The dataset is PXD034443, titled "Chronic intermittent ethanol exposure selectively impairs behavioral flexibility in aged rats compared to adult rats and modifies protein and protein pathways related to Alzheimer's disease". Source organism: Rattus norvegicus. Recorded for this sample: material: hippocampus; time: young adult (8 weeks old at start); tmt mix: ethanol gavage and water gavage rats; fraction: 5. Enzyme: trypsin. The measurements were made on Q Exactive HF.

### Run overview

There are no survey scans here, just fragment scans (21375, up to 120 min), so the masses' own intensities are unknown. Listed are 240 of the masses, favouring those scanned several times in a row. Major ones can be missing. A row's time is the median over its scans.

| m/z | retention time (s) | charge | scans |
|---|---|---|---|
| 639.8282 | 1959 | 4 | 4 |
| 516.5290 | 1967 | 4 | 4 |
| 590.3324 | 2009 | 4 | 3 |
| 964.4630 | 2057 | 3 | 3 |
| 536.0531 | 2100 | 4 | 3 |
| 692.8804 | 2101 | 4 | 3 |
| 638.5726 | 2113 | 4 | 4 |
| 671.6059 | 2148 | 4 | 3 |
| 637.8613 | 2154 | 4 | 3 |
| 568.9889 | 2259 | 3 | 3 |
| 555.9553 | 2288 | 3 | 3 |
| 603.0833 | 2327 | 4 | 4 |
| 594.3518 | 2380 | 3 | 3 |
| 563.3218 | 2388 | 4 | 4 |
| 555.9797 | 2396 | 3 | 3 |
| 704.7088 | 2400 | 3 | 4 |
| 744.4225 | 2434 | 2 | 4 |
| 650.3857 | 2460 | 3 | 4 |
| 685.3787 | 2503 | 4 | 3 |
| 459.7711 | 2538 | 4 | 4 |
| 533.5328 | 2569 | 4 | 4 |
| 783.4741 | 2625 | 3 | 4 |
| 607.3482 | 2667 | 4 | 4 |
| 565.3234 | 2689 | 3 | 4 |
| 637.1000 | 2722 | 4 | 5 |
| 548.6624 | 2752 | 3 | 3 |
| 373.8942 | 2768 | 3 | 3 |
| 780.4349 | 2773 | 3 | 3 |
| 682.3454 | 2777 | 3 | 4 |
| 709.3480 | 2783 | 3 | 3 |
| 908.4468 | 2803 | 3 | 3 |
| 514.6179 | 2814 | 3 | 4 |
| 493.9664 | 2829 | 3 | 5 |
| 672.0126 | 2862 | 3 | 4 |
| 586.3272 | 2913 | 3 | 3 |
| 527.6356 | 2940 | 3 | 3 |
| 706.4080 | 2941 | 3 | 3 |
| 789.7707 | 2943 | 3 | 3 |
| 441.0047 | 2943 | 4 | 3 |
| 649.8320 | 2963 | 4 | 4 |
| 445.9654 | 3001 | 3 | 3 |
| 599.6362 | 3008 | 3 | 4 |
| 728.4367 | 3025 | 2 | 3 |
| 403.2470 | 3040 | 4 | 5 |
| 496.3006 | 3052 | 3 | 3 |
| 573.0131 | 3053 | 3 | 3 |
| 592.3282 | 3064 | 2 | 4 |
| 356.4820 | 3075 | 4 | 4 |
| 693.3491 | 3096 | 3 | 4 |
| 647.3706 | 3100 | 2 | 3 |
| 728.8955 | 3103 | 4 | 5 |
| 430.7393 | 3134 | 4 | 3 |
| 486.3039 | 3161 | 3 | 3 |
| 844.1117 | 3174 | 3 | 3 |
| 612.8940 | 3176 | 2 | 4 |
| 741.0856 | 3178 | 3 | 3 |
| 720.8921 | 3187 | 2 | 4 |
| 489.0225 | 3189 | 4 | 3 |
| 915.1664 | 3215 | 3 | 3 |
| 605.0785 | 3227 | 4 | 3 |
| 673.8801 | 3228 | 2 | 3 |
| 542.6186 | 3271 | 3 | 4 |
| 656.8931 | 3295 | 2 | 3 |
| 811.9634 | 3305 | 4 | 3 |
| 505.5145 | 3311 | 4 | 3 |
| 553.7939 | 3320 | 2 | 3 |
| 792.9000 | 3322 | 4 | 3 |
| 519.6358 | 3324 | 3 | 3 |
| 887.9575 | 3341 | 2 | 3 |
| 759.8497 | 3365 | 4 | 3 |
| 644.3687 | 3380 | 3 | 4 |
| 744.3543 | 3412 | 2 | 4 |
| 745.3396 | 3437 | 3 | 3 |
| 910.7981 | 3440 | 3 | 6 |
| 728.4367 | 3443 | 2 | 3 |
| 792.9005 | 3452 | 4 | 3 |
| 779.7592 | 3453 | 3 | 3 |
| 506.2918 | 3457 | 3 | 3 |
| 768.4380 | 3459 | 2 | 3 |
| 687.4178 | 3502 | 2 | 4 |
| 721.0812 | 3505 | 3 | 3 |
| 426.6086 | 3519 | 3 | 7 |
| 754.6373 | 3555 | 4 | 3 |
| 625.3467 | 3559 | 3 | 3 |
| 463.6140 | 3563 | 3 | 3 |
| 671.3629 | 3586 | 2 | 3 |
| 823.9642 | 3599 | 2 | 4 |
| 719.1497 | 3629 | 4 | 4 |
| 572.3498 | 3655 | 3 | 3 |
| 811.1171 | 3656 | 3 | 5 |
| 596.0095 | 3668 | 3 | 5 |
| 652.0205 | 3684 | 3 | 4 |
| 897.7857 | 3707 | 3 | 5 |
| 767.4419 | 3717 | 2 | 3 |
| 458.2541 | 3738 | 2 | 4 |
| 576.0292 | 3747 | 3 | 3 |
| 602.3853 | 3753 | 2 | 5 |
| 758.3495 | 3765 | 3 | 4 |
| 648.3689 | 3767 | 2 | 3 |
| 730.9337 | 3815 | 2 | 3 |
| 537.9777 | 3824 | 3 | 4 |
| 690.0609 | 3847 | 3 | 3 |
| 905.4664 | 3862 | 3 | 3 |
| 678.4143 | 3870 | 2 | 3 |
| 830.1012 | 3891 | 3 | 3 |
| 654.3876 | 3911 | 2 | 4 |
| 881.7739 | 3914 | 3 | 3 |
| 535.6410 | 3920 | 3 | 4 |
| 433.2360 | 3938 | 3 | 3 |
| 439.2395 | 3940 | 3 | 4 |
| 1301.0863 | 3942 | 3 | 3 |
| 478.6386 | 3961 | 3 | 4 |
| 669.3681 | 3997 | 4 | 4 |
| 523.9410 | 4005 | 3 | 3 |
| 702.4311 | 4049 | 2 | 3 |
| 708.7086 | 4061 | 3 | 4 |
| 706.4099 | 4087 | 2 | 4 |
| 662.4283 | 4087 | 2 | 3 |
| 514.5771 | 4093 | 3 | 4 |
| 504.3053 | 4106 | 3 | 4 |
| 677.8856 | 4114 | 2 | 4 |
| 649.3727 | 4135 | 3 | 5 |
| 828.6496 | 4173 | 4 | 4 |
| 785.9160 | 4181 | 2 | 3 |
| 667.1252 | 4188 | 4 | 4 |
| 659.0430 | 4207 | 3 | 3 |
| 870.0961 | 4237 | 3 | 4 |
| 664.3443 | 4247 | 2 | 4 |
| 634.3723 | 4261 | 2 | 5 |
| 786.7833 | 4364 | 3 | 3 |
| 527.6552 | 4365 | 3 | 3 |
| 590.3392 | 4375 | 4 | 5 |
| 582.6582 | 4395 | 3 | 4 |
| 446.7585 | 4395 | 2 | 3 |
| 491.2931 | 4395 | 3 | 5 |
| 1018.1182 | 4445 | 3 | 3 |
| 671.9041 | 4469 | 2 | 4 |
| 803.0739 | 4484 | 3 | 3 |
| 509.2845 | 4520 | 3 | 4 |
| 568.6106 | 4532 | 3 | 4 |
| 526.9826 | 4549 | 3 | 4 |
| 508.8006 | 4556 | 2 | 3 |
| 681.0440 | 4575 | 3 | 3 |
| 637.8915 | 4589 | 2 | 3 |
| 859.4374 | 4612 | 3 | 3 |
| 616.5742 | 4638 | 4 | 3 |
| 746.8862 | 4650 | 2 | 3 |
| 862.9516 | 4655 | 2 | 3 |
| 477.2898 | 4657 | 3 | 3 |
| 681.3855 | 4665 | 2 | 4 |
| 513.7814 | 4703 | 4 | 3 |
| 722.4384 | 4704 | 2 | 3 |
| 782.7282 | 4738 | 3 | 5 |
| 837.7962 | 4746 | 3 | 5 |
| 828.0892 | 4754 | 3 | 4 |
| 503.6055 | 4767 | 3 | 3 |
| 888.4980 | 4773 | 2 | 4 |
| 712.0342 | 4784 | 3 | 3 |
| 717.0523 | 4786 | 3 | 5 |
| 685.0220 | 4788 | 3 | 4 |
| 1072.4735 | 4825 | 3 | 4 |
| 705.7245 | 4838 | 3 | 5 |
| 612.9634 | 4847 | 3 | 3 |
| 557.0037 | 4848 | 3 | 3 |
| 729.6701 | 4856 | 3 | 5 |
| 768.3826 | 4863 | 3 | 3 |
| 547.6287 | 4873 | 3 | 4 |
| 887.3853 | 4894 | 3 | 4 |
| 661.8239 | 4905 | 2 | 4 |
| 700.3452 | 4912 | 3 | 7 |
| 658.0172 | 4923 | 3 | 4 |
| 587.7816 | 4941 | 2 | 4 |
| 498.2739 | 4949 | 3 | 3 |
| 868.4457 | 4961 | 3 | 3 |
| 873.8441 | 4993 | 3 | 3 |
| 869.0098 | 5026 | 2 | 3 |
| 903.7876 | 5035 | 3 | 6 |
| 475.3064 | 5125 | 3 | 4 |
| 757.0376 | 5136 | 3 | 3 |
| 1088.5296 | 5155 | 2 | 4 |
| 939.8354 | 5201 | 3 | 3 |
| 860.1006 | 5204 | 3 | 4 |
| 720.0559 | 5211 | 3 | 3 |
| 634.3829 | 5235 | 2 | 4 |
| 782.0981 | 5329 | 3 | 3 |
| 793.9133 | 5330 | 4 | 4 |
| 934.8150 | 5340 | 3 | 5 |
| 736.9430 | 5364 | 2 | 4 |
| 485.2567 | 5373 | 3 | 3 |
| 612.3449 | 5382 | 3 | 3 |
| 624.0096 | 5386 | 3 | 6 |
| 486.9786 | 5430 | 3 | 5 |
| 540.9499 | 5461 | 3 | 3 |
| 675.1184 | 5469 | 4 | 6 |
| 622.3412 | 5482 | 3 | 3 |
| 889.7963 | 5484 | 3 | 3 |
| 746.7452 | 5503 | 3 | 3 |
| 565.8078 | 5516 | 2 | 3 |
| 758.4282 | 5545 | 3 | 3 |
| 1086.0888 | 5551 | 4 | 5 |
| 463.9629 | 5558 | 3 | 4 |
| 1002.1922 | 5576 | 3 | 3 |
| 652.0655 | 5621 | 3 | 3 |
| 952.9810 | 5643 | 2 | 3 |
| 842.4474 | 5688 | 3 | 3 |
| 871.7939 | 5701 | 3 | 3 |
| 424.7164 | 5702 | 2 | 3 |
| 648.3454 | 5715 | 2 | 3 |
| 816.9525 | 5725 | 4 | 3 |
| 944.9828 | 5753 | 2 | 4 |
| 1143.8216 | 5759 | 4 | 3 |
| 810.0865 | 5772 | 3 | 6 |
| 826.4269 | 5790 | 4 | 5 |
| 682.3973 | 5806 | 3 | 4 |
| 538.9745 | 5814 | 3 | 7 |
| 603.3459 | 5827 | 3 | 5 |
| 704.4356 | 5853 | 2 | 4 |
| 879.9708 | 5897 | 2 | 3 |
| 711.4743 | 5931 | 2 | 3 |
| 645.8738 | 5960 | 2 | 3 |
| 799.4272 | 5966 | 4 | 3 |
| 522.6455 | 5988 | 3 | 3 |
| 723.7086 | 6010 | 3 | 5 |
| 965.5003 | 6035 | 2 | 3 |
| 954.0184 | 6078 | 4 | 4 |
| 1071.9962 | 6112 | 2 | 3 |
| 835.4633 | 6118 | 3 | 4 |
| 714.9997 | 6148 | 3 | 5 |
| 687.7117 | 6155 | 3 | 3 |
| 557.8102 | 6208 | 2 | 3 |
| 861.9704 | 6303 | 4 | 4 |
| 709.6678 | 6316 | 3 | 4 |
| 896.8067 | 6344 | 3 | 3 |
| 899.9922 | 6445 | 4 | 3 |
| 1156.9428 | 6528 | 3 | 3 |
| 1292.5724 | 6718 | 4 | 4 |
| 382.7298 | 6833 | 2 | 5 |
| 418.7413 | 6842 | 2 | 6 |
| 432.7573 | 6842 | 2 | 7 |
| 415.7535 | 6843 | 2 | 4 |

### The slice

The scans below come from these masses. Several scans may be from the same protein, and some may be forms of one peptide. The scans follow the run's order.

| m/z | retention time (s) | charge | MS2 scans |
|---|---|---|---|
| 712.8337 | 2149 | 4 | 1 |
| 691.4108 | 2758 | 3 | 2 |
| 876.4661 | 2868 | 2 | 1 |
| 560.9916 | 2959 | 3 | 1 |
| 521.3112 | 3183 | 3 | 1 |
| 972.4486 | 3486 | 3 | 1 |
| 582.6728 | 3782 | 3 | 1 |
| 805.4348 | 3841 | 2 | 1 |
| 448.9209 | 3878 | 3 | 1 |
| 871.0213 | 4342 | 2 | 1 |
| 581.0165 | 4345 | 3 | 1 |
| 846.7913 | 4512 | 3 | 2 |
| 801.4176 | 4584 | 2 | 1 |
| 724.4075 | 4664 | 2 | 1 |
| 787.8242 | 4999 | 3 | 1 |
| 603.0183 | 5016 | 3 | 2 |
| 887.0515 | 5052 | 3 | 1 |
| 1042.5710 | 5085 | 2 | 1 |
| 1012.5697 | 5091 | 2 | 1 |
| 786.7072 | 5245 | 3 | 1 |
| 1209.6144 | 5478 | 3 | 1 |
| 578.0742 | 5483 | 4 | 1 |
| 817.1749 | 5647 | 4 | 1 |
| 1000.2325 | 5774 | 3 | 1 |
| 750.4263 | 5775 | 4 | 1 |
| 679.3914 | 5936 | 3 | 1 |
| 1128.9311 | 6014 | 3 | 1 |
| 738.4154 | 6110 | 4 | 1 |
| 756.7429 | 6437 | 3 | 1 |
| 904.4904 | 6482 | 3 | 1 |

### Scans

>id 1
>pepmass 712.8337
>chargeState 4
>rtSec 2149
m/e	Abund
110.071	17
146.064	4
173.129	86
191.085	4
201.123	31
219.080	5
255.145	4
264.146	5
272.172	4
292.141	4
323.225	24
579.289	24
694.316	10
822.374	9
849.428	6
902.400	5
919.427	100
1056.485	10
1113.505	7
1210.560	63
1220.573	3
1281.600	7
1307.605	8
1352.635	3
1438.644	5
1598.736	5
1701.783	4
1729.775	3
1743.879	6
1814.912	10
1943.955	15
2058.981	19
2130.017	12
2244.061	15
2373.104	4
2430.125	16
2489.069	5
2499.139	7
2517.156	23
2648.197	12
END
Proposed peptide: [+304.2071]-TVMSGENADEASAAPGHPQDGSYPR (prob. 0.90)
Source protein: Potassium voltage-gated channel subfamily A member 1 (Kcna1, P10499)
Annotation:
110.07	immonium H
191.09	internal MS-CO
219.08	internal MS
255.15	y(2)-NH3
272.17	y(2)
292.14	internal PGH
579.29	y(5)
694.32	y(6)
822.37	y(7)
902.40	y(8)-NH3
919.43	y(8)
1056.49	y(9)
1113.51	y(10)
1210.56	y(11)
1281.60	y(12)
1352.64	y(13)

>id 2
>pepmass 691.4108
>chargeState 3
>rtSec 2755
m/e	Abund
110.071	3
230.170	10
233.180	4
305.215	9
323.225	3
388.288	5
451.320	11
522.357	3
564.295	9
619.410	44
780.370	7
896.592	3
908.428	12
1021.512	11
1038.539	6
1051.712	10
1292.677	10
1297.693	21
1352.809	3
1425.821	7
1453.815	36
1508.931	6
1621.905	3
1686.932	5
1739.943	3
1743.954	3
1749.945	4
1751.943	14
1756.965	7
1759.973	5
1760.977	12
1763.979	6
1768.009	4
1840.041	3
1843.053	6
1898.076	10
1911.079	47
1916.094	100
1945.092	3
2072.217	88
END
Proposed peptide: [+304.2071]-GSDSEQLK[+304.2071]PAK[+304.2071] (prob. 0.99)
Source protein: Electron transfer flavoprotein-ubiquinone oxidoreductase, mitochondrial (Etfdh, Q6UPE1)
Annotation:
305.22	cleaved tag
451.32	y(1)
522.36	y(2)
564.30	b(3)
619.41	y(3)
780.37	b(5)
908.43	b(6)
1021.51	b(7)
1051.71	y(4)
1425.82	a(8)
1453.82	b(8)
1508.93	y(8)
1621.91	b(10)
2072.22	precursor

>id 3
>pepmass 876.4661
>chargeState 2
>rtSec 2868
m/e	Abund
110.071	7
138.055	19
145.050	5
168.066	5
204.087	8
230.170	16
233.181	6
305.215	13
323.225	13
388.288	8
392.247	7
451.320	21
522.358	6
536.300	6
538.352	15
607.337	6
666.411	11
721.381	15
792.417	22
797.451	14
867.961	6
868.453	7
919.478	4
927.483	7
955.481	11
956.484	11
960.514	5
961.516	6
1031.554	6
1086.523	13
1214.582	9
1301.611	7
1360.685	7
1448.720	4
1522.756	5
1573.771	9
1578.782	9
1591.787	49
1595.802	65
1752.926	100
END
Proposed peptide: [+304.2071]-SGSANAYMQSK[+304.2071] (prob. 0.99)
Source protein: A-type voltage-gated potassium channel KCND2 (Kcnd2, Q63881)
Annotation:
305.22	cleaved tag
392.25	b(1)
451.32	y(1)
536.30	b(3)
538.35	y(2)
607.34	b(4)
666.41	y(3)
721.38	b(5)
792.42	b(6)
797.45	y(4)
867.96	precursor-NH3²⁺
927.48	a(7)
955.48	b(7)
956.48	b(7) 13C
960.51	y(5)
961.52	y(5) 13C
1031.55	y(6)
1086.52	b(8)
1214.58	b(9)
1301.61	b(10)
1360.69	y(10)

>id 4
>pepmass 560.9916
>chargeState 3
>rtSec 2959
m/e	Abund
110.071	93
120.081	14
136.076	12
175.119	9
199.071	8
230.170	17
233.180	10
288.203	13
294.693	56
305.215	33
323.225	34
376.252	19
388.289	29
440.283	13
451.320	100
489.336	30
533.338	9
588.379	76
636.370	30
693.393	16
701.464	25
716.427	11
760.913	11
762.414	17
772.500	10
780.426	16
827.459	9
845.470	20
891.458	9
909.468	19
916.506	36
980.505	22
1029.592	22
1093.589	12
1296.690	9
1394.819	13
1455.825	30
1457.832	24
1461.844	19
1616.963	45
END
Proposed peptide: [+304.2071]-ALM[+15.9949]GSEALHK[+304.2071] (prob. 0.99)
Source protein: Rap1 GTPase-GDP dissociation stimulator 1 (Rap1gds1, A0A0G2K1D2)
Annotation:
110.07	immonium H
294.69	y(2)²⁺
305.22	cleaved tag
376.25	b(1)
451.32	y(1)
489.34	b(2)
588.38	y(2)
636.37	b(3)
693.39	b(4)
701.46	y(3)
716.43	b(5)-CH4SO
762.41	b(5)-H2O
772.50	y(4)
780.43	b(5)
845.47	b(6)-CH4SO
891.46	b(6)-H2O
909.47	b(6)
916.51	b(7)-CH4SO
980.51	b(7)
1029.59	b(8)-CH4SO
1093.59	b(8)

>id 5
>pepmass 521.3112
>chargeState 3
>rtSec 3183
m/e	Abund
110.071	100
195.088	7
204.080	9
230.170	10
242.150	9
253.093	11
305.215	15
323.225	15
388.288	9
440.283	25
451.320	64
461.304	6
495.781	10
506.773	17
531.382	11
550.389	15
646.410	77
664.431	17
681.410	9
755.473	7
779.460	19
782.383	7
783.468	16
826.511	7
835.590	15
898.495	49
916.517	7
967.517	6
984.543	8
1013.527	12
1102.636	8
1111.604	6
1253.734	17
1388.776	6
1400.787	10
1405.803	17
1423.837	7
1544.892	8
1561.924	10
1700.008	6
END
Proposed peptide: [+304.2071]-LLDHDNVK[+304.2071] (prob. 0.99)
Source protein: Ganglioside-induced differentiation-associated protein 1 (Gdap1, D4A5X7)
Annotation:
110.07	immonium H
253.09	internal DH
305.22	cleaved tag
451.32	y(1)
506.77	b(6)²⁺
531.38	b(2)
550.39	y(2)
646.41	b(3)
664.43	y(3)
755.47	a(4)
779.46	y(4)
783.47	b(4)
898.50	b(5)
916.52	y(5)
1013.53	y(6)-H2O
1111.60	b(7)
1561.92	precursor

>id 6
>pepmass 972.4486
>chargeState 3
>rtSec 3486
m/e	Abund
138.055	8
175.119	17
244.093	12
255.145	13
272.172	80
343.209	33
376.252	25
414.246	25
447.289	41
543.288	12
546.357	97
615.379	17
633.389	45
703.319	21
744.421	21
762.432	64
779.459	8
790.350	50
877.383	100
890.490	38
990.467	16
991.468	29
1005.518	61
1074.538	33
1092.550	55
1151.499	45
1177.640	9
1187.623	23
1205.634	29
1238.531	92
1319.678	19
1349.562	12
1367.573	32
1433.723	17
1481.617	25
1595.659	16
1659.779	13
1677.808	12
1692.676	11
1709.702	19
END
Proposed peptide: [+304.2071]-AAVSEQDSLNNNESC[+57.0215]LSSC[+57.0215]EAAPR via the M+2 peak (prob. 0.90); [+304.2071]-AAVSEQDSLNNN[+0.9840]ESC[+57.0215]LSSC[+57.0215]EAAPR via the M+1 peak (prob. 0.10)
The extra dalton could be deamidation or an isotope peak.
Source protein: Consortin, connexin sorting protein (Cnst, A0A8I5ZKG8)
Annotation (first sequence):
175.12	y(1)
244.09	internal QD
255.15	y(2)-NH3
272.17	y(2)
343.21	y(3)
376.25	b(1)
414.25	y(4)
447.29	b(2)
543.29	y(5)
546.36	b(3)
615.38	b(4)-H2O
633.39	b(4)
703.32	y(6)
744.42	b(5)-H2O
762.43	b(5)
790.35	y(7)
877.38	y(8)
890.49	b(6)
990.47	y(9)
991.47	y(9) 13C
1005.52	b(7)
1074.54	b(8)-H2O
1092.55	b(8)
1177.64	a(9)
1187.62	b(9)-H2O
1205.63	b(9)
1319.68	b(10)
1433.72	b(11)
1659.78	b(13)-NH3

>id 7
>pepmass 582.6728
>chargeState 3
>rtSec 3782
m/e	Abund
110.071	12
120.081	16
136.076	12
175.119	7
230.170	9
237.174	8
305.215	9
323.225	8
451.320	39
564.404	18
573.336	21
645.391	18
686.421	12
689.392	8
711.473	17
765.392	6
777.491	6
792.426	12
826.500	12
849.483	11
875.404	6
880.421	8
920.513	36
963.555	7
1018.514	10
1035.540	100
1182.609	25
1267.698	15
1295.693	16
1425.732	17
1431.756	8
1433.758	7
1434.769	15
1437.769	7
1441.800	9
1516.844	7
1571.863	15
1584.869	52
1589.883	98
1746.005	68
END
Proposed peptide: [+304.2071]-RGTSVDDFLK[+304.2071] (prob. 0.90)
Source protein: RIMS-binding protein 2 (Rimbp2, Q9JIR1)
Annotation:
120.08	immonium F
305.22	cleaved tag
451.32	y(1)
564.40	y(2)
689.39	b(4)-NH3
711.47	y(3)
826.50	y(4)
920.51	b(6)
1018.51	b(7)-NH3
1035.54	b(7)
1182.61	b(8)
1267.70	y(9)-H2O
1295.69	b(9)
1746.01	precursor

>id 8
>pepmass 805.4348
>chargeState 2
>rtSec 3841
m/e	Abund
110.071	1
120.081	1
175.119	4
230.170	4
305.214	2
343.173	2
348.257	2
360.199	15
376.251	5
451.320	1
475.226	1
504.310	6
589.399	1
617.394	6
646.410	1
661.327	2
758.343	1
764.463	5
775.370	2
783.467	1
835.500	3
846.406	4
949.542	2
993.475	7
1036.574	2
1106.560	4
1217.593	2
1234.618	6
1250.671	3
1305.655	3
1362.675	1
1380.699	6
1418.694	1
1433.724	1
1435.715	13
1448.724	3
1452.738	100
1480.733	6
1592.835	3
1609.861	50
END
Proposed peptide: [+304.2071]-AQIFANSVDNAR (prob. 0.99)
Source protein: Keratin, type I cytoskeletal 18 (Krt18, Q5BJY9) (or a close relative)
Annotation:
120.08	immonium F
175.12	y(1)
305.21	cleaved tag
343.17	y(3)-NH3
348.26	a(1)
360.20	y(3)
376.25	b(1)
475.23	y(4)
504.31	b(2)
589.40	a(3)
617.39	b(3)
661.33	y(6)
758.34	y(7)-NH3
764.46	b(4)
775.37	y(7)
835.50	b(5)
846.41	y(8)
949.54	b(6)
993.48	y(9)
1036.57	b(7)
1106.56	y(10)
1217.59	y(11)-NH3
1234.62	y(11)
1250.67	b(9)
1609.86	precursor

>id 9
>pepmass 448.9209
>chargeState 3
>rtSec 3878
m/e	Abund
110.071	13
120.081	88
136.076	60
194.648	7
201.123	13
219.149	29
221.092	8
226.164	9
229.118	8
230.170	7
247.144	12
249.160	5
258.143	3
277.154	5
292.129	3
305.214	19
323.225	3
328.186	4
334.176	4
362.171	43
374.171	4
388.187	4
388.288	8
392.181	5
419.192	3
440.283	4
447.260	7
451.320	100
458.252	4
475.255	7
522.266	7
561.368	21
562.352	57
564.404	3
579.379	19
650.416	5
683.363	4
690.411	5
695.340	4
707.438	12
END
Proposed peptide: FVDLYGAQK[+304.2071] (prob. 0.99)
Source protein: Trifunctional enzyme subunit alpha, mitochondrial (Hadha, Q64428)
Annotation:
120.08	immonium F
136.08	immonium Y
201.12	internal DL-CO
219.15	a(2)
221.09	internal YG
226.16	y(1)²⁺
229.12	internal DL
247.14	b(2)
249.16	internal LY-CO
277.15	internal LY
292.13	internal YGA
305.21	cleaved tag
328.19	internal VDL
334.18	a(3)
362.17	b(3)
392.18	internal DLY
447.26	a(4)
451.32	y(1)
475.26	b(4)
561.37	y(2)-H2O
562.35	y(2)-NH3
579.38	y(2)
650.42	y(3)
690.41	y(4)-NH3
695.34	b(6)
707.44	y(4)

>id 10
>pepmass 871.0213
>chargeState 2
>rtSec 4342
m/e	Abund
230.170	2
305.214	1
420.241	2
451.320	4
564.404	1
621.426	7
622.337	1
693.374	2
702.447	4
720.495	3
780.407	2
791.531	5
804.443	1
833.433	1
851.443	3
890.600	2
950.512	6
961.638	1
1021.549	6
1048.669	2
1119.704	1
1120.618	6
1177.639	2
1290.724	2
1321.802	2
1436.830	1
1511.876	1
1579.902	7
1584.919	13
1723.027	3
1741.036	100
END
Proposed peptide: [+304.2071]-DTTASAVAVGLK[+304.2071] (prob. 0.99)
Source protein: Trifunctional enzyme subunit alpha, mitochondrial (Hadha, Q64428)
Annotation:
305.21	cleaved tag
420.24	b(1)
451.32	y(1)
564.40	y(2)
621.43	y(3)
622.34	b(3)
693.37	b(4)
720.50	y(4)
780.41	b(5)
791.53	y(5)
833.43	b(6)-H2O
851.44	b(6)
890.60	y(6)
950.51	b(7)
961.64	y(7)
1021.55	b(8)
1048.67	y(8)
1119.70	y(9)
1120.62	b(9)
1177.64	b(10)
1290.72	b(11)
1321.80	y(11)
1741.04	precursor

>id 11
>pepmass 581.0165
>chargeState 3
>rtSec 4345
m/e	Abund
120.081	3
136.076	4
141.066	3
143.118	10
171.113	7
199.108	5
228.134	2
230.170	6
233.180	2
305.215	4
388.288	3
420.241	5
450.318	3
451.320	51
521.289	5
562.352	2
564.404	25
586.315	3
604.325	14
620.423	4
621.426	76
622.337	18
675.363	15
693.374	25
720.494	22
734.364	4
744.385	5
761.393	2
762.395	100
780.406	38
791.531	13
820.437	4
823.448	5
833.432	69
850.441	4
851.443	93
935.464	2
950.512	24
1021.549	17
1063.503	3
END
The same neutral mass as scan 10, at another charge and at about the same time. Shared peaks include that scan's b(6), b(7), b(8), y(1), y(2), y(3), y(4) and y(5).
Proposed peptide: [+304.2071]-DTTASAVAVGLK[+304.2071] (prob. 0.99)
Source protein: Trifunctional enzyme subunit alpha, mitochondrial (Hadha, Q64428)
Annotation:
143.12	internal AV-CO
171.11	internal AV
228.13	internal AVG
305.22	cleaved tag
420.24	b(1)
451.32	y(1)
521.29	b(2)
564.40	y(2)
604.33	b(3)-H2O
621.43	y(3)
622.34	b(3)
675.36	b(4)-H2O
693.37	b(4)
720.49	y(4)
762.40	b(5)-H2O
780.41	b(5)
791.53	y(5)
823.45	a(6)
833.43	b(6)-H2O
851.44	b(6)
950.51	b(7)
1021.55	b(8)

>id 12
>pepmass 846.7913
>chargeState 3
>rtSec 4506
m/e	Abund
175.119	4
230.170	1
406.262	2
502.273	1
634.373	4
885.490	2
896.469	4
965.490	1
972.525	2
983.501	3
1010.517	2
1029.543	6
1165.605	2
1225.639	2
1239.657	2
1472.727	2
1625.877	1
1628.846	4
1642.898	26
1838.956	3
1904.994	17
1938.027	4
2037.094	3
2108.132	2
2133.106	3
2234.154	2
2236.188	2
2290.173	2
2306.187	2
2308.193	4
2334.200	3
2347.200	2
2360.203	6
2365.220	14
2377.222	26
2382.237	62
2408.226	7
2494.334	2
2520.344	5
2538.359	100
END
Proposed peptide: [+304.2071]-TIDFDSLSVGR[+14.0157]GSGQVVAQQR (prob. 0.85)
Source protein: Dihydropyrimidinase-related protein 2 (Dpysl2, A0A8I6ANE0)
Annotation:
175.12	y(1)
406.26	b(1)
502.27	y(4)
634.37	b(3)
885.49	y(8)
896.47	b(5)
965.49	b(6)-H2O
972.53	y(9)
983.50	b(6)
1010.52	y(19)²⁺
1029.54	y(10)
1165.61	b(8)-H2O
1239.66	y(12)-NH3
1625.88	y(16)-NH3
1642.90	y(16)
1838.96	b(15)
1904.99	y(18)
1938.03	b(16)
2037.09	b(17)
2108.13	b(18)
2133.11	y(20)
2236.19	b(19)
2538.36	precursor

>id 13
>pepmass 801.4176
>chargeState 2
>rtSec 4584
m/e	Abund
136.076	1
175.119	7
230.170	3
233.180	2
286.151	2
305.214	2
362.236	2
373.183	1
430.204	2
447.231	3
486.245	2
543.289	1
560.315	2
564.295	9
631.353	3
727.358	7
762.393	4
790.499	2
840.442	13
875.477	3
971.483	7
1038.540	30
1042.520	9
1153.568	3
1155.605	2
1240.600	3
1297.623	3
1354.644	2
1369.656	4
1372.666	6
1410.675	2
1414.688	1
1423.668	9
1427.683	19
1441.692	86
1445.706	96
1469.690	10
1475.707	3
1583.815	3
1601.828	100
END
Proposed peptide: [+304.2071]-GSDYLMALGSQR (prob. 0.99)
Source protein: Pyridoxal kinase (Pdxk, O35331)
Annotation:
136.08	immonium Y
175.12	y(1)
286.15	y(2)-NH3
305.21	cleaved tag
362.24	b(1)
373.18	y(3)-NH3
430.20	y(4)-NH3
447.23	y(4)
543.29	y(5)-NH3
560.32	y(5)
564.30	b(3)
631.35	y(6)
727.36	b(4)
762.39	y(7)
840.44	b(5)
875.48	y(8)
971.48	b(6)
1038.54	y(9)
1042.52	b(7)
1153.57	y(10)
1155.61	b(8)
1240.60	y(11)
1601.83	precursor

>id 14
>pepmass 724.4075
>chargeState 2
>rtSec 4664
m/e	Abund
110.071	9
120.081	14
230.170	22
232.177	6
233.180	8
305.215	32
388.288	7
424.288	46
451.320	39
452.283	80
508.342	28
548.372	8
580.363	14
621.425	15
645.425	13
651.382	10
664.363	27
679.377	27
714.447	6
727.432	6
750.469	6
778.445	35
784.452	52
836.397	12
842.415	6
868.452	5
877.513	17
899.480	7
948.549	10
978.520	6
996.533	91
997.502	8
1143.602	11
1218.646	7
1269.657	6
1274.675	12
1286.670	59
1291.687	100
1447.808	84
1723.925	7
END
Proposed peptide: [+304.2071]-FPDGFEK[+304.2071] (prob. 0.99)
Source protein: ATP-binding cassette sub-family F member 3 (Abcf3, Q66H39)
Annotation:
120.08	immonium F
305.22	cleaved tag
424.29	a(1)
451.32	y(1)
452.28	b(1)
580.36	y(2)
664.36	b(3)
727.43	y(3)
784.45	y(4)
868.45	b(5)
899.48	y(5)
978.52	y(6)-H2O
996.53	y(6)
997.50	b(6)
1447.81	precursor
Looks chimeric with: [+304.2071]-AM[+15.9949]GVVVATGVNTEIGK[+304.2071] (3+), giving y(2) 508.34, y(3) 621.43, b(4) 679.38, y(4) 750.47, b(5) 778.45, b(6) 877.51, b(7) 948.55

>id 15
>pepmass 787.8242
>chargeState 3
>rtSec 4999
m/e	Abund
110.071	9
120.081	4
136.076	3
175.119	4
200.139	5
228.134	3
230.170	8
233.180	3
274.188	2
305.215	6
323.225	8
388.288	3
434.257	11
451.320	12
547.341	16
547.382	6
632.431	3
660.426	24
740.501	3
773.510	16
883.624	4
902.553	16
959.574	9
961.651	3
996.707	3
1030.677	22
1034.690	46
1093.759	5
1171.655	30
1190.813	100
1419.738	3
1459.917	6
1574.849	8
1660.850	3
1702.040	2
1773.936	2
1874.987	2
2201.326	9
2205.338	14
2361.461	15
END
Proposed peptide: [+304.2071]-ELILEGPDPPLK[+304.2071]K[+304.2071] (prob. 0.99)
Source protein: tRNA pseudouridine(55) synthase (Pus10, A0A0G2K0U8)
Annotation:
305.22	cleaved tag
434.26	b(1)
451.32	y(1)
547.34	b(2)
547.38	y(4)²⁺
632.43	a(3)
660.43	b(3)
740.50	internal PPLK[+304.2071]
773.51	b(4)
883.62	y(2)
902.55	b(5)
959.57	b(6)
996.71	y(3)
1093.76	y(4)
1171.66	b(8)
1190.81	y(5)
1459.92	y(8)
1702.04	y(10)
2361.46	precursor

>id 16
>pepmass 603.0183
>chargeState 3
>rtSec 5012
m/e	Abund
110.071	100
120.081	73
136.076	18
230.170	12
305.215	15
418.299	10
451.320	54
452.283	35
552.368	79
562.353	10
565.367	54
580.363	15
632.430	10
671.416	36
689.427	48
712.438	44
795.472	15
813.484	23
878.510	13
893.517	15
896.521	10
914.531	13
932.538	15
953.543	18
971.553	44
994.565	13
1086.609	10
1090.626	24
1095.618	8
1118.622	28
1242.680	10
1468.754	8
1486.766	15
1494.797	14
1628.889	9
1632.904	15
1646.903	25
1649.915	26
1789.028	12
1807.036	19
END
Proposed peptide: [+304.2071]-FLFTTGFHTK[+304.2071] (prob. 0.99)
Source protein: ubiquitinyl hydrolase 1 (Usp9x, A0A0G2K2C7)
Annotation:
110.07	immonium H
120.08	immonium F
305.22	cleaved tag
451.32	y(1)
452.28	b(1)
552.37	y(2)
565.37	b(2)
671.42	y(3)-H2O
689.43	y(3)
712.44	b(3)
795.47	b(4)-H2O
813.48	b(4)
893.52	y(5)
896.52	b(5)-H2O
914.53	b(5)
953.54	b(6)-H2O
971.55	b(6)
994.57	y(6)
1090.63	a(7)
1095.62	y(7)
1118.62	b(7)
1242.68	y(8)
1807.04	precursor

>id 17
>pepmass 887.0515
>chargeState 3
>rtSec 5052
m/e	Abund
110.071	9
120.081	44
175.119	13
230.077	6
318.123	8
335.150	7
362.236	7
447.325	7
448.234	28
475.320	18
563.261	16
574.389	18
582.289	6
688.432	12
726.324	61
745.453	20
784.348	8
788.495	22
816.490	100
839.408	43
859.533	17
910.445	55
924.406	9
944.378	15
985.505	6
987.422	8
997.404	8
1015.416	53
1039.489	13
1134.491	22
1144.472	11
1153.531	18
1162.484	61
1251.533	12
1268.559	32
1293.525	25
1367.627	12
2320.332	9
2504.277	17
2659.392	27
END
Proposed peptide: no reliable match

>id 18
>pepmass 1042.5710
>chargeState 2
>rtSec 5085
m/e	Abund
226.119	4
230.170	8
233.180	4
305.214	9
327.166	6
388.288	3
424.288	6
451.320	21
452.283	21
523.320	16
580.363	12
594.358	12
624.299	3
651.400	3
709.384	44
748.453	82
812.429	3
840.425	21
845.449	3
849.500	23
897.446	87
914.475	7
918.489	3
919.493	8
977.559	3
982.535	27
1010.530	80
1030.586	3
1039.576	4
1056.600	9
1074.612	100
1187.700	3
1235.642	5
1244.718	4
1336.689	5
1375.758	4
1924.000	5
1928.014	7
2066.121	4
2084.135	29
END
Proposed peptide: [+304.2071]-FAADMGIPQTPAEK[+304.2071] (prob. 0.99)
Source protein: Isoaspartyl peptidase/L-asparaginase (Asrgl1, Q8VI04)
Annotation:
226.12	internal PQ
305.21	cleaved tag
327.17	internal PQT
424.29	a(1)
451.32	y(1)
452.28	b(1)
523.32	b(2)
580.36	y(2)
594.36	b(3)
624.30	internal PQTPAE
651.40	y(3)
709.38	b(4)
748.45	y(4)
812.43	a(5)
840.43	b(5)
849.50	y(5)
897.45	b(6)
977.56	y(6)
982.54	a(7)
1010.53	b(7)
1056.60	y(7)-H2O
1074.61	y(7)
1187.70	y(8)
1235.64	b(9)
1244.72	y(9)
1336.69	b(10)
1375.76	y(10)
2084.14	precursor

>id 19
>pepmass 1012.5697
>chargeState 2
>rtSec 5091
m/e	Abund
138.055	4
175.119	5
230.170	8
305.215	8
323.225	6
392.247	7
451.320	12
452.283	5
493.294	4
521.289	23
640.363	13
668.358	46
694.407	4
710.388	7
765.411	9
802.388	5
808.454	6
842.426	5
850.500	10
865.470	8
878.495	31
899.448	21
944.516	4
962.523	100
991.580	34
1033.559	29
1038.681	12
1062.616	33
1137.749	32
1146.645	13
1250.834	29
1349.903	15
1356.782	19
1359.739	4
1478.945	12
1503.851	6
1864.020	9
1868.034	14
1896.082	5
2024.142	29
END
Proposed peptide: [+304.2071]-SEFPILAPGGGGGEK[+304.2071] (prob. 0.99)
Source protein: A-kinase anchor protein 1, mitochondrial (Akap1, O88884)
Annotation:
305.22	cleaved tag
392.25	b(1)
451.32	y(1)
493.29	a(2)
521.29	b(2)
640.36	a(3)
668.36	b(3)
694.41	y(4)
765.41	b(4)
808.45	y(6)
850.50	a(5)
865.47	y(7)
878.50	b(5)
944.52	y(8)-H2O
962.52	y(8)
991.58	b(6)
1033.56	y(9)
1062.62	b(7)
1146.65	y(10)
1356.78	y(12)
1503.85	y(13)
2024.14	precursor

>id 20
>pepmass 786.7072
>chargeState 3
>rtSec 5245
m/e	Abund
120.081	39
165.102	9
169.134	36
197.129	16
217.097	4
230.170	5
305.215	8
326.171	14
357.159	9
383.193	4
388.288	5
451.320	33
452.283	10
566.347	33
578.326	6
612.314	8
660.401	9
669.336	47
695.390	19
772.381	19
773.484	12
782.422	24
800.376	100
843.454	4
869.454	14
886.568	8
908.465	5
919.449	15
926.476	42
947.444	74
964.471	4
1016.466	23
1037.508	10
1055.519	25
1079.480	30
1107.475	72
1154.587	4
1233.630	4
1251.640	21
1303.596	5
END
Proposed peptide: [+304.2071]-FC[+57.0215]GMFC[+57.0215]PVEGSSEN[+0.9840]K[+304.2071] (prob. 0.99)
Source protein: Dihydropyrimidinase-related protein 2 (Dpysl2, A0A8I6ANE0)
Annotation:
120.08	immonium F
169.13	internal PV-CO
197.13	internal PV
305.22	cleaved tag
326.17	internal PVE
357.16	internal C[+57.0215]PV
383.19	internal PVEG
451.32	y(1)
452.28	b(1)
566.35	y(2)
612.31	b(2)
669.34	b(3)
695.39	y(3)
772.38	a(4)
782.42	y(4)
800.38	b(4)
869.45	y(5)
908.47	y(6)-H2O
919.45	a(5)
926.48	y(6)
947.44	b(5)
1037.51	y(7)-H2O
1055.52	y(7)
1079.48	a(6)
1107.48	b(6)
1154.59	y(8)
1233.63	y(9)-H2O
1251.64	y(9)
1303.60	b(8)

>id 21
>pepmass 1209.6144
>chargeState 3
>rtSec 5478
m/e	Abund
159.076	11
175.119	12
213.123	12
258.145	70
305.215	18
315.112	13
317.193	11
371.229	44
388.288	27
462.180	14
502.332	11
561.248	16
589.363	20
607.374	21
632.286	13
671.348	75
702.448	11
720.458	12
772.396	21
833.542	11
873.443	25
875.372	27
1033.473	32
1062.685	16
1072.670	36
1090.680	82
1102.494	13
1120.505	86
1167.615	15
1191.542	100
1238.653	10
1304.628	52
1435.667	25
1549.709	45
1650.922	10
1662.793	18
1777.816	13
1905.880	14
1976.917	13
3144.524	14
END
Proposed peptide: SAVLISSK[+304.2071]PGC[+57.0215]FVAGADINMLASC[+57.0215]TTPQEAAR (prob. 0.99)
Source protein: Trifunctional enzyme subunit alpha, mitochondrial (Hadha, Q64428)
Annotation:
159.08	b(2)
175.12	y(1)
258.15	b(3)
305.22	cleaved tag
315.11	internal PGC[+57.0215]
317.19	y(3)
371.23	b(4)
462.18	internal PGC[+57.0215]F
561.25	internal PGC[+57.0215]FV
589.36	internal SSK[+304.2071]-H2O
607.37	internal SSK[+304.2071]
632.29	internal PGC[+57.0215]FVA
671.35	y(6)
720.46	internal ISSK[+304.2071]
772.40	y(7)
873.44	y(8)
1033.47	y(9)
1062.69	a(8)
1072.67	b(8)-H2O
1090.68	b(8)
1102.49	y(10)-H2O
1120.51	y(10)
1191.54	y(11)
1304.63	y(12)
1435.67	y(13)
1549.71	y(14)
1650.92	b(13)
1662.79	y(15)
1777.82	y(16)
1905.88	y(18)
1976.92	y(19)

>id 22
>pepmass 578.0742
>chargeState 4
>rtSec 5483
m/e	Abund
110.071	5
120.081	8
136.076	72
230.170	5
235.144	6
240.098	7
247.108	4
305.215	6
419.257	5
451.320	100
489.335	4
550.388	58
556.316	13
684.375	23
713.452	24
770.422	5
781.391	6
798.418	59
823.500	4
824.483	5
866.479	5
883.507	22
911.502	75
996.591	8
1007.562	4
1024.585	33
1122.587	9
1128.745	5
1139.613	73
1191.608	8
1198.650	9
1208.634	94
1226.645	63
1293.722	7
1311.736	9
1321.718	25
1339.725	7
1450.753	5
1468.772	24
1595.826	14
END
Proposed peptide: [+304.2071]-NHQNLLDSLEQYVK[+304.2071] (prob. 0.99)
Source protein: ubiquitinyl hydrolase 1 (Usp9x, A0A0G2K2C7)
Annotation:
110.07	immonium H
136.08	immonium Y
305.22	cleaved tag
419.26	b(1)
451.32	y(1)
550.39	y(2)
556.32	b(2)
684.38	b(3)
713.45	y(3)
770.42	a(4)
781.39	b(4)-NH3
798.42	b(4)
823.50	y(4)-H2O
824.48	y(4)-NH3
883.51	a(5)
911.50	b(5)
996.59	a(6)
1007.56	b(6)-NH3
1024.59	b(6)
1122.59	b(7)-NH3
1139.61	b(7)
1198.65	a(8)
1208.63	b(8)-H2O
1226.65	b(8)
1311.74	a(9)
1321.72	b(9)-H2O
1339.73	b(9)
1450.75	b(10)-H2O
1468.77	b(10)

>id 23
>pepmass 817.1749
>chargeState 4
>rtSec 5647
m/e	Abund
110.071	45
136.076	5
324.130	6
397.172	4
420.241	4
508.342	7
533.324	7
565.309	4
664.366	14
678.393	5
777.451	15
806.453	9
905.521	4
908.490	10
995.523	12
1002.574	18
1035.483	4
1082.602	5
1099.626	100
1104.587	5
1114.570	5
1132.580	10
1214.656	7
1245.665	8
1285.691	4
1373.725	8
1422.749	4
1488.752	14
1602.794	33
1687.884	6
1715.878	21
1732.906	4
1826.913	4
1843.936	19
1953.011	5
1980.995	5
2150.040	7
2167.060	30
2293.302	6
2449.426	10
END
Proposed peptide: [+304.2071]-DLMLMSHLQDNIQHADPPVQILYNR (prob. 0.99)
Source protein: Eukaryotic translation initiation factor 3 subunit C (Eif3c, B5DFC8)
Annotation:
110.07	immonium H
136.08	immonium Y
324.13	internal HAD
420.24	b(1)
533.32	b(2)
565.31	y(4)
664.37	b(3)
678.39	y(5)
777.45	b(4)
806.45	y(6)
905.52	y(7)
908.49	b(5)
995.52	b(6)
1002.57	y(8)
1082.60	y(9)-NH3
1099.63	y(9)
1104.59	a(7)
1114.57	b(7)-H2O
1132.58	b(7)
1214.66	y(10)
1245.67	b(8)
1285.69	y(11)
1373.73	b(9)
1422.75	y(12)
1488.75	b(10)
1602.79	b(11)
1687.88	a(12)
1715.88	b(12)
1826.91	b(13)-NH3
1843.94	b(13)
1953.01	a(14)
1981.00	b(14)
2150.04	b(16)-NH3
2167.06	b(16)

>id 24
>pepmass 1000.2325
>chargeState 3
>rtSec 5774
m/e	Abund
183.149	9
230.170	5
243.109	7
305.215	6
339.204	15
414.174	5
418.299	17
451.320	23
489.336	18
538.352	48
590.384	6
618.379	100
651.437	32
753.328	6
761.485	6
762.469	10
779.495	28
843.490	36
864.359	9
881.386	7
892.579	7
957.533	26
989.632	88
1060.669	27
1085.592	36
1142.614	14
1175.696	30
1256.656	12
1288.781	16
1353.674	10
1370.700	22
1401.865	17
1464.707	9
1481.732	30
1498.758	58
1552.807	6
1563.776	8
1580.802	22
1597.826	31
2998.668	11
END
Proposed peptide: [+304.2071]-LAEPQNQGNNQVLLDAPIQLSK[+304.2071] (prob. 0.99)
Source protein: ATP-binding cassette sub-family F member 3 (Abcf3, Q66H39)
Annotation:
243.11	internal QN
305.22	cleaved tag
339.20	internal PIQ
414.17	internal NQGN
418.30	b(1)
451.32	y(1)
489.34	b(2)
538.35	y(2)
590.38	a(3)
618.38	b(3)
651.44	y(3)
761.49	y(4)-H2O
762.47	y(4)-NH3
779.50	y(4)
843.49	b(5)
892.58	y(5)
957.53	b(6)
989.63	y(6)
1060.67	y(7)
1085.59	b(7)
1142.61	b(8)
1175.70	y(8)
1256.66	b(9)
1288.78	y(9)
1353.67	b(10)-NH3
1370.70	b(10)
1401.87	y(10)
1481.73	b(11)-NH3
1498.76	b(11)
1580.80	b(12)-NH3
1597.83	b(12)
2998.67	precursor

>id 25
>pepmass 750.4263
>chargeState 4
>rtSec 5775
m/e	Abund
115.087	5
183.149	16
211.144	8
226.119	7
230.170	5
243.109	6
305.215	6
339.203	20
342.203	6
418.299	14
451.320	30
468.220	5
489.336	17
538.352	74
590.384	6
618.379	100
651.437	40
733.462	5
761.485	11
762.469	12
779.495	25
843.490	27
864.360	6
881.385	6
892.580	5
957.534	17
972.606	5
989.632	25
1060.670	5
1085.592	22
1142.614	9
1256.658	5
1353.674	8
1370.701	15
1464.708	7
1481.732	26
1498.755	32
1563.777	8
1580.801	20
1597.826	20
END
Same neutral mass as scan 24, at another charge and at about the same time. Recurring here: scan 24's b(12), y(1), y(2), y(3), y(4), y(5), y(6) and y(7).
Proposed peptide: [+304.2071]-LAEPQNQGNNQVLLDAPIQLSK[+304.2071] (prob. 0.99)
Source protein: ATP-binding cassette sub-family F member 3 (Abcf3, Q66H39)
Annotation:
183.15	internal PI-CO
211.14	internal PI
226.12	internal PQ
243.11	internal QN
305.22	cleaved tag
339.20	internal PIQ
342.20	internal LLD
418.30	b(1)
451.32	y(1)
468.22	internal PQNQ
489.34	b(2)
538.35	y(2)
590.38	a(3)
618.38	b(3)
651.44	y(3)
761.49	y(4)-H2O
762.47	y(4)-NH3
779.50	y(4)
843.49	b(5)
892.58	y(5)
957.53	b(6)
972.61	y(6)-NH3
989.63	y(6)
1060.67	y(7)
1085.59	b(7)
1142.61	b(8)
1256.66	b(9)
1353.67	b(10)-NH3
1370.70	b(10)
1481.73	b(11)-NH3
1498.76	b(11)
1580.80	b(12)-NH3
1597.83	b(12)

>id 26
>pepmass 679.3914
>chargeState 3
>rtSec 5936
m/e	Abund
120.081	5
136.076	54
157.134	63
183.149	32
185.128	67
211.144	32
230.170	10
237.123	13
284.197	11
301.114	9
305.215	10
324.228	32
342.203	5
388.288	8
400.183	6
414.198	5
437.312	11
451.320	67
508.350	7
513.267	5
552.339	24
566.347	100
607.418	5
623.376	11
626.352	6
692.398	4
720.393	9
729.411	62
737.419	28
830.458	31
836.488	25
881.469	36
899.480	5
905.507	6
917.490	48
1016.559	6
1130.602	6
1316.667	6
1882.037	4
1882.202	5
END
Proposed peptide: AIVPILLDANVSTYDK[+304.2071] (prob. 0.99)
Source protein: Syntaxin-binding protein 1 (Stxbp1, P61765)
Annotation:
136.08	immonium Y
157.13	a(2)
183.15	internal PI-CO
185.13	b(2)
211.14	internal PI
284.20	b(3)
301.11	internal DAN
305.22	cleaved tag
324.23	internal PIL
342.20	internal LLD
400.18	internal DANV
414.20	internal LDAN
437.31	internal PILL
451.32	y(1)
552.34	internal PILLD
566.35	y(2)
607.42	b(6)
623.38	internal PILLDA
729.41	y(3)
830.46	y(4)
899.48	y(5)-H2O
917.49	y(5)
1016.56	y(6)
1130.60	y(7)
1316.67	y(9)

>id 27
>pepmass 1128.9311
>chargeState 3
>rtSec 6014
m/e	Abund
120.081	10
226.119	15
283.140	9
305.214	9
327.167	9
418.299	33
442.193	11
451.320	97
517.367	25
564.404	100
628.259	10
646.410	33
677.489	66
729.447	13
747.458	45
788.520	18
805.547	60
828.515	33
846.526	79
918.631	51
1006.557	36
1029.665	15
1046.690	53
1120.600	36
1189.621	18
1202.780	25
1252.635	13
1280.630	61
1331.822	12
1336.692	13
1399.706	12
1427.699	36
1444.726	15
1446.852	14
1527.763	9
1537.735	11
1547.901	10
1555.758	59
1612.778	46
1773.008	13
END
Proposed peptide: [+304.2071]-IVETVC[+57.0215]NC[+57.0215]FQGPQTDEGVQLQIIK[+304.2071] (prob. 0.99)
Source protein: Brefeldin A-inhibited guanine nucleotide-exchange protein 2 (Arfgef2, Q7TSU1)
Annotation:
120.08	immonium F
226.12	internal PQ
283.14	internal QGP
305.21	cleaved tag
327.17	internal PQT
418.30	b(1)
442.19	internal PQTD
451.32	y(1)
517.37	b(2)
564.40	y(2)
628.26	internal PQTDEG
646.41	b(3)
677.49	y(3)
729.45	b(4)-H2O
747.46	b(4)
788.52	y(4)-NH3
805.55	y(4)
828.52	b(5)-H2O
846.53	b(5)
918.63	y(5)
1006.56	b(6)
1029.67	y(6)-NH3
1046.69	y(6)
1120.60	b(7)
1202.78	y(8)
1252.64	a(8)
1280.63	b(8)
1331.82	y(9)
1399.71	a(9)
1427.70	b(9)
1446.85	y(10)
1527.76	a(10)
1537.74	b(10)-H2O
1547.90	y(11)
1555.76	b(10)
1612.78	b(11)
1773.01	y(13)

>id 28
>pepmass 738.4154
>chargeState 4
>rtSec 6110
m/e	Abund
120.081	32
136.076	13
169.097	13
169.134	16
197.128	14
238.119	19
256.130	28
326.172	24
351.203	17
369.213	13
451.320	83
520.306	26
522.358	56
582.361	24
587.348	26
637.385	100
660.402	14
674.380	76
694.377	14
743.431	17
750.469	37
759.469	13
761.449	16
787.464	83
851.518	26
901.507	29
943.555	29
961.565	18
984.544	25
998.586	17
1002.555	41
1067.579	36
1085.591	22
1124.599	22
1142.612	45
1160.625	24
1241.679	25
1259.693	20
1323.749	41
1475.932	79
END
Proposed peptide: [+304.2071]-ASGPGLNTTGVPASLPVEFTIDAK[+304.2071] (prob. 0.99)
Source protein: Filamin A (Flna, A0A8I5ZV49)
Annotation:
120.08	immonium F
169.10	internal PA
169.13	internal VP-CO
197.13	internal VP
238.12	internal PAS-H2O
256.13	internal PAS
326.17	internal PVE
369.21	internal PASL
451.32	y(1)
520.31	b(3)
522.36	y(2)
637.39	y(3)
674.38	b(5)
750.47	y(4)
759.47	a(6)
787.46	b(6)
851.52	y(5)
901.51	b(7)
984.54	b(8)-H2O
998.59	y(6)
1002.56	b(8)
1085.59	b(9)-H2O
1142.61	b(10)-H2O
1160.63	b(10)
1241.68	b(11)-H2O
1259.69	b(11)
1323.75	y(9)

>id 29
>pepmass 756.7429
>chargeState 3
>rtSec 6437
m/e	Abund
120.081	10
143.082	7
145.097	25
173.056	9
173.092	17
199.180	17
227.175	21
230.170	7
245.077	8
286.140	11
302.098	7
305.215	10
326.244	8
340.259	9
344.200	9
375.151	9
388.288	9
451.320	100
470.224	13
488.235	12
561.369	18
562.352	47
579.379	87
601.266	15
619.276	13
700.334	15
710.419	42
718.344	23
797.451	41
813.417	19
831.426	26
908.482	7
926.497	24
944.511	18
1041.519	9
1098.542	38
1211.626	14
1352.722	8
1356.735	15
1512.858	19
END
Proposed peptide: TASDLMVLLLLGDESMQK[+304.2071] (prob. 0.99)
Source protein: Rap1 GTPase-GDP dissociation stimulator 1 (Rap1gds1, A0A0G2K1D2)
Annotation:
145.10	a(2)
173.06	internal GD
173.09	b(2)
199.18	internal LL-CO
227.18	internal LL
245.08	internal DE
286.14	internal LGD
302.10	internal GDE
305.22	cleaved tag
326.24	internal VLL
340.26	internal LLL
344.20	internal LMV
375.15	b(4)
451.32	y(1)
470.22	b(5)-H2O
488.24	b(5)
561.37	y(2)-H2O
562.35	y(2)-NH3
579.38	y(2)
601.27	b(6)-H2O
619.28	b(6)
700.33	b(7)-H2O
710.42	y(3)
718.34	b(7)
797.45	y(4)
813.42	b(8)-H2O
831.43	b(8)
908.48	y(5)-H2O
926.50	y(5)
944.51	b(9)
1041.52	y(6)
1098.54	y(7)
1211.63	y(8)

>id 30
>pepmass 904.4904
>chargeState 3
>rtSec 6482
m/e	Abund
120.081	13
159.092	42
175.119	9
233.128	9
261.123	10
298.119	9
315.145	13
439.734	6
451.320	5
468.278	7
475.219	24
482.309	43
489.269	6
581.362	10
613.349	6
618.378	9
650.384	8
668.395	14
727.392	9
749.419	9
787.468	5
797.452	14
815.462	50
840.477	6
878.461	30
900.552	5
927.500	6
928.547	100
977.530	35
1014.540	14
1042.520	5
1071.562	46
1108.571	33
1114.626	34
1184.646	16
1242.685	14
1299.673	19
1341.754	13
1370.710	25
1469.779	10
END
Proposed peptide: [+304.2071]-YISFLWQVADLGSSLNMPPLR (prob. 0.99)
Source protein: ubiquitinyl hydrolase 1 (Usp9x, A0A0G2K2C7)
Annotation:
120.08	immonium F
159.09	immonium W
175.12	y(1)
315.15	internal WQ
468.28	b(1)
482.31	y(4)
581.36	b(2)
613.35	y(5)
650.38	b(3)-H2O
668.40	b(3)
727.39	y(6)
787.47	a(4)
797.45	b(4)-H2O
815.46	b(4)
840.48	y(7)
900.55	a(5)
927.50	y(8)
928.55	b(5)
1014.54	y(9)
1071.56	y(10)
1114.63	b(6)
1184.65	y(11)
1242.69	b(7)
1299.67	y(12)
1341.75	b(8)
1370.71	y(13)
1469.78	y(14)

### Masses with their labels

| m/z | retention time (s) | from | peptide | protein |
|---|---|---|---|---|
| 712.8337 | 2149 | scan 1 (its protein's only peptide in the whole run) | [+304.2071]-TVMSGENADEASAAPGHPQDGSYPR | Kcna1 (rests on one peptide) |
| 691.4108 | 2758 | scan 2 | [+304.2071]-GSDSEQLK[+304.2071]PAK[+304.2071] | Etfdh |
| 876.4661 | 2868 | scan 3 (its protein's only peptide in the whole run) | [+304.2071]-SGSANAYMQSK[+304.2071] | Kcnd2 (rests on one peptide) |
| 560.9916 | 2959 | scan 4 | [+304.2071]-ALM[+15.9949]GSEALHK[+304.2071] | Rap1gds1 |
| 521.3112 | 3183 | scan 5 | [+304.2071]-LLDHDNVK[+304.2071] | Gdap1 |
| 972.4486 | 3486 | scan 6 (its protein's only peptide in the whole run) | [+304.2071]-AAVSEQDSLNNNESC[+57.0215]LSSC[+57.0215]EAAPR via the M+2 peak | Cnst (rests on one peptide) |
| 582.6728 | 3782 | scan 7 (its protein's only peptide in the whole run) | [+304.2071]-RGTSVDDFLK[+304.2071] | Rimbp2 (rests on one peptide) |
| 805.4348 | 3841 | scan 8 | [+304.2071]-AQIFANSVDNAR | Krt18 (or a close relative) |
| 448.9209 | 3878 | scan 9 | FVDLYGAQK[+304.2071] | Hadha |
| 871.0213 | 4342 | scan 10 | [+304.2071]-DTTASAVAVGLK[+304.2071] | Hadha |
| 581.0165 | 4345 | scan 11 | [+304.2071]-DTTASAVAVGLK[+304.2071] | Hadha |
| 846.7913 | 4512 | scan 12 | [+304.2071]-TIDFDSLSVGR[+14.0157]GSGQVVAQQR | Dpysl2 |
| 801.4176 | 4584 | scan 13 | [+304.2071]-GSDYLMALGSQR | Pdxk |
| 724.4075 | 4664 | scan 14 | [+304.2071]-FPDGFEK[+304.2071] | Abcf3 |
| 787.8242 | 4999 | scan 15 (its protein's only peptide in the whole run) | [+304.2071]-ELILEGPDPPLK[+304.2071]K[+304.2071] | Pus10 (rests on one peptide) |
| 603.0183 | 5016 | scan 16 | [+304.2071]-FLFTTGFHTK[+304.2071] | Usp9x |
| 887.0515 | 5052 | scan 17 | unlabelled | - |
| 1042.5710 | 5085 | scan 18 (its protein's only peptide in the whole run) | [+304.2071]-FAADMGIPQTPAEK[+304.2071] | Asrgl1 (rests on one peptide) |
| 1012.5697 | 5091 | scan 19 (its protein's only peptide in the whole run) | [+304.2071]-SEFPILAPGGGGGEK[+304.2071] | Akap1 (rests on one peptide) |
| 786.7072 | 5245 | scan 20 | [+304.2071]-FC[+57.0215]GMFC[+57.0215]PVEGSSEN[+0.9840]K[+304.2071] | Dpysl2 |
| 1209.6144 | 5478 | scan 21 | SAVLISSK[+304.2071]PGC[+57.0215]FVAGADINMLASC[+57.0215]TTPQEAAR | Hadha |
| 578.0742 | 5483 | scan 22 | [+304.2071]-NHQNLLDSLEQYVK[+304.2071] | Usp9x |
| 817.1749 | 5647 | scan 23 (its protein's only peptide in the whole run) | [+304.2071]-DLMLMSHLQDNIQHADPPVQILYNR | Eif3c (rests on one peptide) |
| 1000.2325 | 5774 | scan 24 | [+304.2071]-LAEPQNQGNNQVLLDAPIQLSK[+304.2071] | Abcf3 |
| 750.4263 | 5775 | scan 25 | [+304.2071]-LAEPQNQGNNQVLLDAPIQLSK[+304.2071] | Abcf3 |
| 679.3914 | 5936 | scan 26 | AIVPILLDANVSTYDK[+304.2071] | Stxbp1 |
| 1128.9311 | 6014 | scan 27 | [+304.2071]-IVETVC[+57.0215]NC[+57.0215]FQGPQTDEGVQLQIIK[+304.2071] | Arfgef2 |
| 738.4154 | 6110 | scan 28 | [+304.2071]-ASGPGLNTTGVPASLPVEFTIDAK[+304.2071] | Flna |
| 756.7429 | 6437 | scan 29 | TASDLMVLLLLGDESMQK[+304.2071] | Rap1gds1 |
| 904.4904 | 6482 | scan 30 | [+304.2071]-YISFLWQVADLGSSLNMPPLR | Usp9x |

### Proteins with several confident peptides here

- Scans 4 and 29: 2 peptides of Rap1 GTPase-GDP dissociation stimulator 1 (Rap1gds1, A0A0G2K1D2). These scans cover residues 291-308 and 561-570 of its 607 residues.
- Scans 9, 10, 11 and 21: 3 peptides of Trifunctional enzyme subunit alpha, mitochondrial (Hadha, Q64428). These scans cover residues 87-118, 520-531 and 720-728 of its 763 residues.
- Scans 12 and 20: 2 peptides of Dihydropyrimidinase-related protein 2 (Dpysl2, A0A8I6ANE0). These scans cover residues 34-69 of its 673 residues.
- Scans 14, 24 and 25: 2 peptides of ATP-binding cassette sub-family F member 3 (Abcf3, Q66H39). These scans cover residues 74-95 and 480-486 of its 709 residues.
- Scans 16, 22 and 30: 3 peptides of ubiquitinyl hydrolase 1 (Usp9x, A0A0G2K2C7). These scans cover residues 1022-1042, 1751-1764 and 2056-2065 of its 2559 residues.